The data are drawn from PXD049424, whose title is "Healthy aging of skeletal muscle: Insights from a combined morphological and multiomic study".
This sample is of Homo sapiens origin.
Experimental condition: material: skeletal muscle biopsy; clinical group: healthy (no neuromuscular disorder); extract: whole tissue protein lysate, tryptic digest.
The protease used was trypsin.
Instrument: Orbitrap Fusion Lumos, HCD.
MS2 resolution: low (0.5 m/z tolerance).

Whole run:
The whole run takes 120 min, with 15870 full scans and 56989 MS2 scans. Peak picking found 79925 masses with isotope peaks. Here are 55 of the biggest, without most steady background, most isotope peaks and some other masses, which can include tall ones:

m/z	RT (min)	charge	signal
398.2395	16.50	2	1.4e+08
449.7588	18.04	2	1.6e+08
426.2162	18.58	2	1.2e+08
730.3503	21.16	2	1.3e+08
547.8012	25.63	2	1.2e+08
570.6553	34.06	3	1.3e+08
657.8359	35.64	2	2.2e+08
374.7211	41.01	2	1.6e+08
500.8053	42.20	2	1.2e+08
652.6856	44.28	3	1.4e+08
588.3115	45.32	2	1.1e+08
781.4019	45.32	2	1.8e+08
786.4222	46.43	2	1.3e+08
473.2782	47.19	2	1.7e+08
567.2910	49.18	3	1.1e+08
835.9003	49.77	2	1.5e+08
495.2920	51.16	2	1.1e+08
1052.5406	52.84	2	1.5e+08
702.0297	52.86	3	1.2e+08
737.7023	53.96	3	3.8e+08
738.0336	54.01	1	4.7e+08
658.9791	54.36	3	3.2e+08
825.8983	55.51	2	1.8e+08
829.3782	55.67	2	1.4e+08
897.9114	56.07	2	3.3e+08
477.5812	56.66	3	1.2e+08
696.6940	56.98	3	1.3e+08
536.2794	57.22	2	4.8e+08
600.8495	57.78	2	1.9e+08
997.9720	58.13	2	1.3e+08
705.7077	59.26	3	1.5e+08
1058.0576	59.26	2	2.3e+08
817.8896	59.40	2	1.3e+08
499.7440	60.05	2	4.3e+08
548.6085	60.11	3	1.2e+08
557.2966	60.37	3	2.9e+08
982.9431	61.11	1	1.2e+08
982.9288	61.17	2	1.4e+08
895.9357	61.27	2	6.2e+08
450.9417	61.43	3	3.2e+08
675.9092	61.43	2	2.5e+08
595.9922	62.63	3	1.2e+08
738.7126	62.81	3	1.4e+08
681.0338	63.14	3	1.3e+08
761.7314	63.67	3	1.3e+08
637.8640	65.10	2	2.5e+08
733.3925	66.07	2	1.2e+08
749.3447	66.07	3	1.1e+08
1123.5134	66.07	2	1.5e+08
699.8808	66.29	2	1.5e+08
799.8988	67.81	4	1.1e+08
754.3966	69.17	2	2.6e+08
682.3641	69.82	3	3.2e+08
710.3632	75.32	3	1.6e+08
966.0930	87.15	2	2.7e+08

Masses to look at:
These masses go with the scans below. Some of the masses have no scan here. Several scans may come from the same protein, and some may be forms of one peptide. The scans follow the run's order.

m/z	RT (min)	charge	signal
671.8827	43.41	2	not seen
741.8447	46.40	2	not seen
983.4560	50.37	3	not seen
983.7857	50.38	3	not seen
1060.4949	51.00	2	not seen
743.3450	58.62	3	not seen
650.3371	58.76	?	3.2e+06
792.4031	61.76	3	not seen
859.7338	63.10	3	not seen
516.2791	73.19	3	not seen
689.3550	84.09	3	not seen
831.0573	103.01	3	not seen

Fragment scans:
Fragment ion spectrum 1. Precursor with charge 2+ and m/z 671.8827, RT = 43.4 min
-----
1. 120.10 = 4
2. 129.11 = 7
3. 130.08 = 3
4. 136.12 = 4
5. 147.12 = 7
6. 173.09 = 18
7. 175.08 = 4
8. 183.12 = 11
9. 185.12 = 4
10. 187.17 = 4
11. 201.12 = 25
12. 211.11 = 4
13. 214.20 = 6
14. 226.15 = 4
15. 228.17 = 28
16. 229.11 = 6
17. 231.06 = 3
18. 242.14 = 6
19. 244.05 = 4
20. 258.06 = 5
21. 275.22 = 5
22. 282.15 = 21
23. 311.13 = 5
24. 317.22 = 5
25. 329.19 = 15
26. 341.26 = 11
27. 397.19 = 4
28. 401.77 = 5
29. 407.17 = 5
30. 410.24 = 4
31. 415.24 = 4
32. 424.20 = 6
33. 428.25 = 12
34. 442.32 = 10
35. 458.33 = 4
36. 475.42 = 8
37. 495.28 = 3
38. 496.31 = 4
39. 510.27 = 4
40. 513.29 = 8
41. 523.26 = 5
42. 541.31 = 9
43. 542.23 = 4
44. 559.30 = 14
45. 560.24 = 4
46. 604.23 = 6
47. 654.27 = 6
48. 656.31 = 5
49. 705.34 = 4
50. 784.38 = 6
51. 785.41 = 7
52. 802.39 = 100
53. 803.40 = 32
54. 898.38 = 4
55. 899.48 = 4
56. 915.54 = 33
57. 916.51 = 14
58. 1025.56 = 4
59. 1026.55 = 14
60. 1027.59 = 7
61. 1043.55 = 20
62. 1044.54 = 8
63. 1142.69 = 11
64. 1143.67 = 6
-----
Candidates:
- VTVQLPTESIQK (confidence 99%)
From: Xin actin-binding repeat-containing protein 2 (XIRP2, A4UGR9)
Peak assignments: y(1)-18 129.11 | y(1) 147.12 | a(2) 173.09 | b(2)-18 183.12 | b(2) 201.12 | y(2)-17 258.06 | y(2) 275.22 | b(3)-18 282.15 | y(7)^2 401.77 | b(4)-18 410.24 | b(4) 428.25 | y(4) 475.42 | a(5) 513.29 | b(5)-18 523.26 | b(5) 541.31 | b(5) M+1 542.23 | y(5) 604.23 | y(6) 705.34 | y(7)-18 784.38 | y(7)-17 785.41 | y(7) 802.39 | y(7) M+1 803.40 | y(8) 915.54 | y(8) M+1 916.51 | y(9)-18 1025.56 | y(9)-17 1026.55 | y(9)-17 M+1 1027.59 | y(9) 1043.55 | y(9) M+1 1044.54 | y(10) 1142.69 | y(10) M+1 1143.67

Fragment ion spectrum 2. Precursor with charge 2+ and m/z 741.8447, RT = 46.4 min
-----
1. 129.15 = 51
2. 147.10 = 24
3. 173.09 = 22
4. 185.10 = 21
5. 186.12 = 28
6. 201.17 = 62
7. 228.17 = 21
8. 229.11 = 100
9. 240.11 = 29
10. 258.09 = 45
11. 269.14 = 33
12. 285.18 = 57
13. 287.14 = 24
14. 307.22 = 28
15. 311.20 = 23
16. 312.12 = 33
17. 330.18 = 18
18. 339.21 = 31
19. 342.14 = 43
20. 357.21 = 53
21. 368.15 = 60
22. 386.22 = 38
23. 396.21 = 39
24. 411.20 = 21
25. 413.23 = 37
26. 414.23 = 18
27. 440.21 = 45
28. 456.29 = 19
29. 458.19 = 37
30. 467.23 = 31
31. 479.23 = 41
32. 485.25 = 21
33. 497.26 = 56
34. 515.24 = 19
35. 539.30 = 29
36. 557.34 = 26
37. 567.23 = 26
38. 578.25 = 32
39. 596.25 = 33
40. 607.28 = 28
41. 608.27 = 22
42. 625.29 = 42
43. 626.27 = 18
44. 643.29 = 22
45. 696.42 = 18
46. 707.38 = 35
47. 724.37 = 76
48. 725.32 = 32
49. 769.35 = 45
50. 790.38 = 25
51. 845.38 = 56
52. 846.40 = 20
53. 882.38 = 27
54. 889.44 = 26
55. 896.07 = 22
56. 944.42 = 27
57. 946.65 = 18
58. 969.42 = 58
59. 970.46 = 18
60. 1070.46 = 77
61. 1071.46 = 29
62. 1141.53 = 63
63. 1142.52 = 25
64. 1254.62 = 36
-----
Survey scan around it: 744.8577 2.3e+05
Candidates:
- VELATSLSDMEC(+57.02)K (confidence 99%)
From: Xin actin-binding repeat-containing protein 2 (XIRP2, A4UGR9)
Peak assignments: y(1)-18 129.15 | y(1) 147.10 | a(2) 201.17 | b(2) 229.11 | y(2) 307.22 | b(3) 342.14 | b(4) 413.23 | y(8)^2 485.25 | y(4) 567.23 | b(7)-18 696.42 | y(6) 769.35 | y(7) 882.38 | y(8) 969.42 | y(8) M+1 970.46 | y(9) 1070.46 | y(9) M+1 1071.46 | y(10) 1141.53 | y(10) M+1 1142.52 | y(11) 1254.62

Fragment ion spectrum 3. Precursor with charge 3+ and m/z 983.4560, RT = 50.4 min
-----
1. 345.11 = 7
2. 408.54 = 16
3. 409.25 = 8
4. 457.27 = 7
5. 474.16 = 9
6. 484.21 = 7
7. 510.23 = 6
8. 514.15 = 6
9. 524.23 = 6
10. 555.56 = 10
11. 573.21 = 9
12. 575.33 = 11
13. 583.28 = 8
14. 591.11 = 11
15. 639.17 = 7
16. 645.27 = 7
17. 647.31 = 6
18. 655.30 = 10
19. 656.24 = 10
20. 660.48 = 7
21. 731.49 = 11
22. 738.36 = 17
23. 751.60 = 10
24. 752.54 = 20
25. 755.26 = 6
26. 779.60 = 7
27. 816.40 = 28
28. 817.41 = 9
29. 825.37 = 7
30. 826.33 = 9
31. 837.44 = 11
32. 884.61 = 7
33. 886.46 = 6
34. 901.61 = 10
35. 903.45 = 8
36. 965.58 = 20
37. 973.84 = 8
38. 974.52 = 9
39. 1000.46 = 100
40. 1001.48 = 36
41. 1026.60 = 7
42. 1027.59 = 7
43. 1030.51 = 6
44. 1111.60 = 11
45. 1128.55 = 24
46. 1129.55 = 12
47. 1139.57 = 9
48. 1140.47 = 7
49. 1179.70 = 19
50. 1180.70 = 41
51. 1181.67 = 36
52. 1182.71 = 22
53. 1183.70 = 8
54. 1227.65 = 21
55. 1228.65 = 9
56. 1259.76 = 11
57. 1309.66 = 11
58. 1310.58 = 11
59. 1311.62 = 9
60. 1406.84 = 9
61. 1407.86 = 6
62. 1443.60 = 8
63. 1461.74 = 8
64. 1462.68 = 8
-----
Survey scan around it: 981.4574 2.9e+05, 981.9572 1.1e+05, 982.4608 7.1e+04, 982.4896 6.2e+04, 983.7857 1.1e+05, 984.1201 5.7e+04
Candidates:
- TNEEVSLSGIDSEC(+57.02)TVVQPSPGSQSNAR (confidence 90%)
From: Xin actin-binding repeat-containing protein 2 (XIRP2, A4UGR9)
Peak assignments: b(3) 345.11 | b(4) 474.16 | b(5) 573.21 | y(5) 575.33 | y(6)-17 645.27 | b(14)-18^2 752.54 | y(8) 816.40 | y(8) M+1 817.41 | y(9)-17 886.46 | y(9) 903.45 | y(10) 1000.46 | y(10) M+1 1001.48 | b(10) 1030.51 | y(11)-17 1111.60 | y(11) 1128.55 | y(11) M+1 1129.55 | y(23)-18^2 1179.70 | y(12) 1227.65 | y(12) M+1 1228.65 | y(13)-17 1309.66 | y(13)-17 M+1 1310.58

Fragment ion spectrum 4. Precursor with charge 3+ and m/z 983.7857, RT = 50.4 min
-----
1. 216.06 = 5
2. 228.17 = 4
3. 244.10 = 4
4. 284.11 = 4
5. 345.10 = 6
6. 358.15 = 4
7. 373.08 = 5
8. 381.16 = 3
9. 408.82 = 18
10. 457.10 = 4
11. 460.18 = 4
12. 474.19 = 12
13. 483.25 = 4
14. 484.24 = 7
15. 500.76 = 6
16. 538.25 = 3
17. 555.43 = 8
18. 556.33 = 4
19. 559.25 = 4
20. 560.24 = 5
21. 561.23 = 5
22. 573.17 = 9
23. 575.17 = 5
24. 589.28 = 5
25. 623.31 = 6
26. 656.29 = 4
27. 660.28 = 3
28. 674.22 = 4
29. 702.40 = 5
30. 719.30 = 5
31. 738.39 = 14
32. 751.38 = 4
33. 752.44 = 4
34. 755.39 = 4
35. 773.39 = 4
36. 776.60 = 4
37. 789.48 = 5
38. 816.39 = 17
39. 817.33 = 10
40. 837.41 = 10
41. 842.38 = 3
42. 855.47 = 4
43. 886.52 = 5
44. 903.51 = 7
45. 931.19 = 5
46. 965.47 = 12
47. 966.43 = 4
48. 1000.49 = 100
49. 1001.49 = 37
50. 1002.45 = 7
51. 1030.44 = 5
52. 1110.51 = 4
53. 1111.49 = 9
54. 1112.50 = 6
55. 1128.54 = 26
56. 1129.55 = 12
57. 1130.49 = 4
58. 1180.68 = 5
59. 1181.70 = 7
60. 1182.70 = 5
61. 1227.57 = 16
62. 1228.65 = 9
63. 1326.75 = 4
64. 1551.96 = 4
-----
Candidates:
- TNEEVSLSGIDSEC(+57.02)TVVQPSPGSQSNAR as its M+1 isotope (confidence 75%)
- TNEEVSLSGIDSEC(+57.02)TVVQ(+0.98)PSPGSQSNAR (confidence 10%)
A deamidated peptide is hard to tell from a heavier isotope of the unmodified one.
From: Xin actin-binding repeat-containing protein 2 (XIRP2, A4UGR9)
Peak assignments for the leading candidate: b(2) 216.06 | y(2)-18 228.17 | b(3) 345.10 | y(8)^2 408.82 | b(4)-17 457.10 | b(4) 474.19 | y(10)^2 500.76 | b(5) 573.17 | y(5) 575.17 | b(6) 660.28 | y(7)-17 702.40 | y(7) 719.30 | b(14)-18^2 752.44 | b(7)-18 755.39 | b(7) 773.39 | y(8) 816.39 | y(8) M+1 817.33 | b(8)-18 842.38 | y(9) 903.51 | y(10) 1000.49 | y(10) M+1 1001.49 | b(10) 1030.44 | y(11)-18 1110.51 | y(11)-17 1111.49 | y(11)-17 M+1 1112.50 | y(11) 1128.54 | y(11) M+1 1129.55 | y(12) 1227.57 | y(12) M+1 1228.65 | y(13) 1326.75

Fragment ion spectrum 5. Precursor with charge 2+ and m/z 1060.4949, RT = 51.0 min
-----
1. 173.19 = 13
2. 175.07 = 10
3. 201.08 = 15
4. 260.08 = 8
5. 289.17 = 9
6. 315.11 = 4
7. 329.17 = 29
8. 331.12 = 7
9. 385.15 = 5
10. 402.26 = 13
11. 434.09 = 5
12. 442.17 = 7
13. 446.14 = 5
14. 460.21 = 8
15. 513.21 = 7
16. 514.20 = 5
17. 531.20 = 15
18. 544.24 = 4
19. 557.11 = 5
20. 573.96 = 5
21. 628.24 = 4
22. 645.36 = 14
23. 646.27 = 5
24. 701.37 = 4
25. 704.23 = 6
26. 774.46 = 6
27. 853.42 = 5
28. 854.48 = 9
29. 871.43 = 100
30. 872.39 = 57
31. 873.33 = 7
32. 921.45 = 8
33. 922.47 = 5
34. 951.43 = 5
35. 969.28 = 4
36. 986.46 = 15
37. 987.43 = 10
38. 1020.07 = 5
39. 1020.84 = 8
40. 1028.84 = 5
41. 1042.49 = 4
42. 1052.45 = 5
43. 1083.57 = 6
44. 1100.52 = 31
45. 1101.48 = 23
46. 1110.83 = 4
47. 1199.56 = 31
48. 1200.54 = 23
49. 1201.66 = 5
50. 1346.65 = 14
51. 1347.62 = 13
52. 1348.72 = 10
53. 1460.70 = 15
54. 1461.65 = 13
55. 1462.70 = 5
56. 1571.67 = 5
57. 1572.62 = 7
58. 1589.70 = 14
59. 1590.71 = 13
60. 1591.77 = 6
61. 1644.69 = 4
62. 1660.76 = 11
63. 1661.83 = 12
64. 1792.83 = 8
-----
Candidates:
- TVQMAENFVNDPENEINR (confidence 99%)
From: Xin actin-binding repeat-containing protein 2 (XIRP2, A4UGR9)
Peak assignments: a(2) 173.19 | y(1) 175.07 | b(2) 201.08 | y(2) 289.17 | b(3) 329.17 | y(3)-17 385.15 | y(3) 402.26 | b(4)-18 442.17 | b(4) 460.21 | b(5)-18 513.21 | y(4) or b(5) 531.20 | y(5)-17 628.24 | y(5) 645.36 | y(5) M+1 646.27 | y(7)-18 853.42 | y(7)-17 854.48 | y(7) 871.43 | y(7) M+1 872.39 | b(8) 921.45 | b(8) M+1 922.47 | y(16)-18^2 951.43 | y(8) 986.46 | y(8) M+1 987.43 | y(9)-17 1083.57 | y(9) 1100.52 | y(9) M+1 1101.48 | y(10) 1199.56 | y(10) M+1 1200.54 | y(11) or b(12) 1346.65 | y(12) 1460.70 | y(12) M+1 1461.65 | y(13) or b(14) 1589.70 | y(14) 1660.76 | y(14) M+1 1661.83

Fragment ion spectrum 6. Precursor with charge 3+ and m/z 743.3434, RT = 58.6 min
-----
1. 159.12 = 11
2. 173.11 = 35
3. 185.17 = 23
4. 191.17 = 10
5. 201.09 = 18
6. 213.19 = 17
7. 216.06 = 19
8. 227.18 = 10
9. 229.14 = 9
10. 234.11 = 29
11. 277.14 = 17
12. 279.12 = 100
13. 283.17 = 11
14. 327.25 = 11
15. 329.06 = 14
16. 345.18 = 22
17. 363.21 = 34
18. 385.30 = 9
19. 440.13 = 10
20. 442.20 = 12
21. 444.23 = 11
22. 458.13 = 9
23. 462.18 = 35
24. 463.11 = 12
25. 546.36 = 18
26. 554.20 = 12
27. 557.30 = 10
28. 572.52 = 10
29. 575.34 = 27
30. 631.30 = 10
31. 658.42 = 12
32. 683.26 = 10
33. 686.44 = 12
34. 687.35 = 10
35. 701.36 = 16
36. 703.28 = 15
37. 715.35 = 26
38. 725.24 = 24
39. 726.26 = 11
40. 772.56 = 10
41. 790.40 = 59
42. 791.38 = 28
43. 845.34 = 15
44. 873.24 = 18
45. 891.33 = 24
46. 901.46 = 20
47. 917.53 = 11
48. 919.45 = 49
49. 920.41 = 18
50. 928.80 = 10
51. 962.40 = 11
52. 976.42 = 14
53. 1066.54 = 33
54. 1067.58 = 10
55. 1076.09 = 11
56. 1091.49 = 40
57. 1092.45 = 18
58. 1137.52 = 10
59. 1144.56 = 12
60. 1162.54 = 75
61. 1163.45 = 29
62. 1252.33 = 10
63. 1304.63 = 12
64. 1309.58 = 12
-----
Candidates:
- SLSEHFSGMDAFESQIVESK (confidence 99%)
From: Xin actin-binding repeat-containing protein 2 (XIRP2, A4UGR9)
Peak assignments: a(2) 173.11 | b(2) 201.09 | y(2) 234.11 | y(3)-18 345.18 | y(3) 363.21 | y(4)-18 444.23 | y(4) 462.18 | y(4) M+1 463.11 | b(10)^2 546.36 | b(5) 554.20 | y(5)-18 557.30 | y(5) 575.34 | b(6)-18 or y(12)-18^2 683.26 | b(6) 701.36 | y(6) 703.28 | y(7) 790.40 | y(7) M+1 791.38 | b(8) 845.34 | y(8)-18 901.46 | y(8) 919.45 | y(8) M+1 920.41 | b(9) 976.42 | y(9) 1066.54 | y(9) M+1 1067.58 | b(10) 1091.49 | b(10) M+1 1092.45 | y(10) 1137.52 | b(11) 1162.54 | b(11) M+1 1163.45 | b(12) 1309.58

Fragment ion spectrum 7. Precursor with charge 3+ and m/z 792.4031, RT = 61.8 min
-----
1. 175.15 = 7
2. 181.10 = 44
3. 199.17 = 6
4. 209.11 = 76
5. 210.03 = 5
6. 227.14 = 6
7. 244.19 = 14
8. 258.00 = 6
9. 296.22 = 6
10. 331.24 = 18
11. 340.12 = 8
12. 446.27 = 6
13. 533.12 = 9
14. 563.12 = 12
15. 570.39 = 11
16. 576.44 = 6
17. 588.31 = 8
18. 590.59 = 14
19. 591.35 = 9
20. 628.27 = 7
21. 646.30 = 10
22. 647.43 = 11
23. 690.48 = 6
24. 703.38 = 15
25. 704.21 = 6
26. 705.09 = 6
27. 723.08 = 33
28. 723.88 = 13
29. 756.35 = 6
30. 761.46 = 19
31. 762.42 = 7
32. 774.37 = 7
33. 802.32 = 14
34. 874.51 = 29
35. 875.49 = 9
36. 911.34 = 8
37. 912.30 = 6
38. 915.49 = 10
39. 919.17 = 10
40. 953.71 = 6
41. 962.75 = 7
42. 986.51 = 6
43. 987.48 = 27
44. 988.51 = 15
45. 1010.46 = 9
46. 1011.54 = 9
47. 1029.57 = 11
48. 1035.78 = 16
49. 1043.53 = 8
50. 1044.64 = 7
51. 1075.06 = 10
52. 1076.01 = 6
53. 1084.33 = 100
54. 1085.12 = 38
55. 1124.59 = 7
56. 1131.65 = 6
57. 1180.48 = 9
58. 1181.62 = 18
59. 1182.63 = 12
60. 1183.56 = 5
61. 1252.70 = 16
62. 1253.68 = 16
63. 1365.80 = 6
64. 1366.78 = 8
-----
Candidates:
- HAPPTYEDVIAGHILDISDSPK (confidence 99%)
From: Xin actin-binding repeat-containing protein 2 (XIRP2, A4UGR9)
Peak assignments: a(2) 181.10 | b(2) 209.11 | y(2)-17 227.14 | y(2) 244.19 | y(3) 331.24 | y(4) 446.27 | y(10)^2 563.12 | y(16)^3 570.39 | y(6)-18 628.27 | y(6) 646.30 | y(20)^3 723.08 | y(7) 761.46 | y(7) M+1 762.42 | y(8) 874.51 | y(8) M+1 875.49 | b(8) 911.34 | y(9) or y(18)^2 987.48 | b(9) 1010.46 | y(19)^2 1035.78 | y(20)-18^2 1075.06 | y(20)^2 1084.33 | y(10) 1124.59 | y(11) 1181.62 | y(11) M+1 1182.63 | y(12) 1252.70 | y(12) M+1 1253.68 | y(13) 1365.80

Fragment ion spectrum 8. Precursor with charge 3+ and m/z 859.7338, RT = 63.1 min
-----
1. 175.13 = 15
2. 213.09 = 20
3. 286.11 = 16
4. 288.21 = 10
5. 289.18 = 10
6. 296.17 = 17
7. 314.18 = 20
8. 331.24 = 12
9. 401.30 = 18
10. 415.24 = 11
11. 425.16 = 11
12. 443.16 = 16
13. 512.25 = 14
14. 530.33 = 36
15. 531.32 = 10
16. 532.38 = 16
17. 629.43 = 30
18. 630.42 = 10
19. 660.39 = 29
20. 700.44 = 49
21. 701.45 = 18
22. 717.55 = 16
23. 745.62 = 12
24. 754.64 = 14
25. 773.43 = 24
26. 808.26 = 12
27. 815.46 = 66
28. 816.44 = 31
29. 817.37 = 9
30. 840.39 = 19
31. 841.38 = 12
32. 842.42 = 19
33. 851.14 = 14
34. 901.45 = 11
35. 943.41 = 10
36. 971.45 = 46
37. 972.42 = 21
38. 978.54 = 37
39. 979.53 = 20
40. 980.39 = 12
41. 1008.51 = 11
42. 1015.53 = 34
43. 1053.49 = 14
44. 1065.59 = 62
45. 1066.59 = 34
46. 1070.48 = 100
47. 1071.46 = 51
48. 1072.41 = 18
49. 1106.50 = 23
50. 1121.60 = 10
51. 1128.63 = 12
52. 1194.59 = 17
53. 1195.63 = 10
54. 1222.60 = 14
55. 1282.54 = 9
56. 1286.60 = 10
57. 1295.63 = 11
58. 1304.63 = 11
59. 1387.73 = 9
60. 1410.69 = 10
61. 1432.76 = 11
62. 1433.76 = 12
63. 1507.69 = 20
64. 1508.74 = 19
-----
Candidates:
- DGLNSTDHMVPDTESYDAVEIIR (confidence 99%)
From: Xin actin-binding repeat-containing protein 2 (XIRP2, A4UGR9)
Peak assignments: y(1) 175.13 | b(3) 286.11 | y(2) 288.21 | y(3) 401.30 | y(4)-18 512.25 | y(4) 530.33 | y(4) M+1 531.32 | y(5) 629.43 | y(5) M+1 630.42 | y(6) 700.44 | y(6) M+1 701.45 | y(13)^2 754.64 | y(7) 815.46 | y(7) M+1 816.44 | b(8) 840.39 | b(8) M+1 841.38 | a(9) 943.41 | b(9) 971.45 | b(9) M+1 972.42 | y(8) 978.54 | y(8) M+1 979.53 | b(19)-18^2 1015.53 | b(10)-17 1053.49 | y(9) 1065.59 | y(9) M+1 1066.59 | b(10) 1070.48 | b(10) M+1 1071.46 | y(10) 1194.59 | y(10) M+1 1195.63 | y(22)-18^2 1222.60 | b(12) 1282.54 | y(11) 1295.63 | y(12) 1410.69 | y(13) 1507.69 | y(13) M+1 1508.74

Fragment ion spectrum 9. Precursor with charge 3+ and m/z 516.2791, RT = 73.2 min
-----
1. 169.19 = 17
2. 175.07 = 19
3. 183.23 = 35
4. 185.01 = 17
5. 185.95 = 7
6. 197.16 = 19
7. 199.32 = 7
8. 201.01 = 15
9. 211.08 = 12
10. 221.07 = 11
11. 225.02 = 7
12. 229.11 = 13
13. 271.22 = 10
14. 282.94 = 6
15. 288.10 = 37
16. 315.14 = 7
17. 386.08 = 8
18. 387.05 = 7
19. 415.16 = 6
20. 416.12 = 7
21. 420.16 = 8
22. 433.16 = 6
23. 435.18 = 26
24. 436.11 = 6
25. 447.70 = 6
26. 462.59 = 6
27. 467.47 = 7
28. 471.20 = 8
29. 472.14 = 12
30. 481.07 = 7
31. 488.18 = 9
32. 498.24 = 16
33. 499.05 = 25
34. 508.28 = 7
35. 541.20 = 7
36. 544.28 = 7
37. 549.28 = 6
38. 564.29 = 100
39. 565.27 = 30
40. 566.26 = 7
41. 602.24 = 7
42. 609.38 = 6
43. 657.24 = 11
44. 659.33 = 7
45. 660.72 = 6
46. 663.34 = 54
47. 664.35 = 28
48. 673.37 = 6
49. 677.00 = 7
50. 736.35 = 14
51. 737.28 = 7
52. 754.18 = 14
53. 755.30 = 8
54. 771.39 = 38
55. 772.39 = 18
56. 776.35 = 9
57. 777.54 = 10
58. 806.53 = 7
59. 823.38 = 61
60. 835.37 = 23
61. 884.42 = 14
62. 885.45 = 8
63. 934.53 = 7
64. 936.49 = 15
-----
Candidates:
- DDGKGALNIVEFLR (confidence 99%)
From: Xin actin-binding repeat-containing protein 2 (XIRP2, A4UGR9)
Peak assignments: y(1) 175.07 | y(2)-17 271.22 | b(3) or y(2) 288.10 | b(8)^2 386.08 | b(4) 416.12 | y(3) 435.18 | y(3) M+1 436.11 | b(6) 544.28 | y(4) 564.29 | y(4) M+1 565.27 | b(7) 657.24 | y(5) 663.34 | y(5) M+1 664.35 | b(8) 771.39 | b(8) M+1 772.39 | y(6) 776.35 | b(9) 884.42 | b(9) M+1 885.45

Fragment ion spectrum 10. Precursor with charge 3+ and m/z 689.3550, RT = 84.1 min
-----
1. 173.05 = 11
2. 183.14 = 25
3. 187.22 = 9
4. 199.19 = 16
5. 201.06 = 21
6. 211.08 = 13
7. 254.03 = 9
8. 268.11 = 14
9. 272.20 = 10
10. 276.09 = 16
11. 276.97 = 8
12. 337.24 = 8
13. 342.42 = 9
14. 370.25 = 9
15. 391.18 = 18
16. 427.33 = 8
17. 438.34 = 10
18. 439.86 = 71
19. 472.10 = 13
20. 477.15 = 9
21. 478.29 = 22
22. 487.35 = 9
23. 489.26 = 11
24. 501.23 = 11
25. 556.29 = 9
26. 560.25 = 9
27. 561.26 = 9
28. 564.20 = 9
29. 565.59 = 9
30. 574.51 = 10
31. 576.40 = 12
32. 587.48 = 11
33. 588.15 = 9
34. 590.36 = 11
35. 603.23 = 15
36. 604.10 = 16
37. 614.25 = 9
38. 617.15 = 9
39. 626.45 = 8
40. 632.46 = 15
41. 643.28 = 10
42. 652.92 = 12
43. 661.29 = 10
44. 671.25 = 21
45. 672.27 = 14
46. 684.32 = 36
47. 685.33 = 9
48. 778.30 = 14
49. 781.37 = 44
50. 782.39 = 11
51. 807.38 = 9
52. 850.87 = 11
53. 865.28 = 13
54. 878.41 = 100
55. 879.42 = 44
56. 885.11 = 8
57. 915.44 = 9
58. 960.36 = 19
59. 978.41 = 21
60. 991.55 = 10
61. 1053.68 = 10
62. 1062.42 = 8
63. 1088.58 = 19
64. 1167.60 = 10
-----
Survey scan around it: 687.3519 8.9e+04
Candidates:
- AEFESFPGLPLPPPPVDEK (confidence 99%)
From: Xin actin-binding repeat-containing protein 2 (XIRP2, A4UGR9)
Peak assignments: a(2) 173.05 | b(2) 201.06 | y(2) 276.09 | y(3) 391.18 | y(8)^2 439.86 | b(4) 477.15 | b(5) 564.20 | b(12)^2 643.28 | y(6) 684.32 | y(6) M+1 685.33 | y(7) 781.37 | y(7) M+1 782.39 | b(8) 865.28 | y(8) 878.41 | y(8) M+1 879.42 | b(9)-18 or b(18)^2 960.36 | b(9) 978.41 | y(9) 991.55 | y(10) 1088.58

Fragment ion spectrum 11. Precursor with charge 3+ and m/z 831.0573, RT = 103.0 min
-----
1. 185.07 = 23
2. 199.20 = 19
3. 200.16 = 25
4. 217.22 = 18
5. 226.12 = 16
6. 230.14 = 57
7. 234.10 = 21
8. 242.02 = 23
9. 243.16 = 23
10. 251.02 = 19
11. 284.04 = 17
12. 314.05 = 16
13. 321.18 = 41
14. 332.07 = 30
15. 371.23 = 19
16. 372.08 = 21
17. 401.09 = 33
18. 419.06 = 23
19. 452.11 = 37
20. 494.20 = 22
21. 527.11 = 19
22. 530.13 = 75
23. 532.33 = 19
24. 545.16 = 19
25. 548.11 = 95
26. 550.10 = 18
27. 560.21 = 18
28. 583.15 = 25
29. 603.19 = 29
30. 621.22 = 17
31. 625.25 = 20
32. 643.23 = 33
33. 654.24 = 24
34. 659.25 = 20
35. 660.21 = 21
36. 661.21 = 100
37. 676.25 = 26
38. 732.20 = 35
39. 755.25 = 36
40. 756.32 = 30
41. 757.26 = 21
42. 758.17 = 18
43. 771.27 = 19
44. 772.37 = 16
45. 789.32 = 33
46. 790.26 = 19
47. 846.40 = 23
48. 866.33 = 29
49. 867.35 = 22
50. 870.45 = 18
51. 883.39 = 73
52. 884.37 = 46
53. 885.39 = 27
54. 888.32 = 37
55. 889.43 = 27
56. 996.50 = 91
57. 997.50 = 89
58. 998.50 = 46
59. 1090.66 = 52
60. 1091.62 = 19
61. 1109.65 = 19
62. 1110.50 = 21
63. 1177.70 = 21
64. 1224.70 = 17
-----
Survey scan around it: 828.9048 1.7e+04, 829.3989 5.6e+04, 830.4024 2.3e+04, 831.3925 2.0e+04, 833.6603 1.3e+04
Candidates:
- TQAEDMLVSYENIIQTAMMSSK as its M+1 isotope (confidence 95%)
From: Xin actin-binding repeat-containing protein 2 (XIRP2, A4UGR9)
Peak assignments: b(2) 230.14 | y(2) 234.10 | y(3) 321.18 | y(4) 452.11 | b(5)-18 527.11 | b(5) 545.16 | y(5) 583.15 | b(11)-18^2 625.25 | y(6) 654.24 | b(6)-17 659.25 | b(6) 676.25 | y(7) 755.25 | b(7)-18 771.27 | b(7) 789.32 | b(7) M+1 790.26 | y(8)-17 866.33 | b(8)-18 870.45 | y(8) 883.39 | y(8) M+1 884.37 | b(8) 888.32 | b(8) M+1 889.43 | y(9) 996.50 | y(10) 1109.65 | a(10) 1110.50

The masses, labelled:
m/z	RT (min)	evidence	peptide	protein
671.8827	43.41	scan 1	VTVQLPTESIQK	XIRP2
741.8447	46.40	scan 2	VELATSLSDMEC(+57.02)K	XIRP2
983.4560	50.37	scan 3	TNEEVSLSGIDSEC(+57.02)TVVQPSPGSQSNAR	XIRP2
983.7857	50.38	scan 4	TNEEVSLSGIDSEC(+57.02)TVVQPSPGSQSNAR as its M+1 isotope (uncertain)	XIRP2
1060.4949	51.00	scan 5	TVQMAENFVNDPENEINR	XIRP2
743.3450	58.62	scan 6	SLSEHFSGMDAFESQIVESK	XIRP2
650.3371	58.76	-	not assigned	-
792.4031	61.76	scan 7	HAPPTYEDVIAGHILDISDSPK	XIRP2
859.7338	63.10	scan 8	DGLNSTDHMVPDTESYDAVEIIR	XIRP2
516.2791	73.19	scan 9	DDGKGALNIVEFLR	XIRP2
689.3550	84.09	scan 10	AEFESFPGLPLPPPPVDEK	XIRP2
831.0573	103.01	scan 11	TQAEDMLVSYENIIQTAMMSSK as its M+1 isotope	XIRP2

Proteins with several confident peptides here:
- Scans 1, 2, 3, 4, 5, 6, 7, 8, 9, 10 and 11: 10 peptides of Xin actin-binding repeat-containing protein 2 (XIRP2, A4UGR9). These scans cover residues 2161-2179, 2269-2281, 2417-2444, 2605-2616, 2761-2774, 2842-2863, 3100-3122, 3143-3160, 3239-3258 and 3278-3299 of its 3374 residues.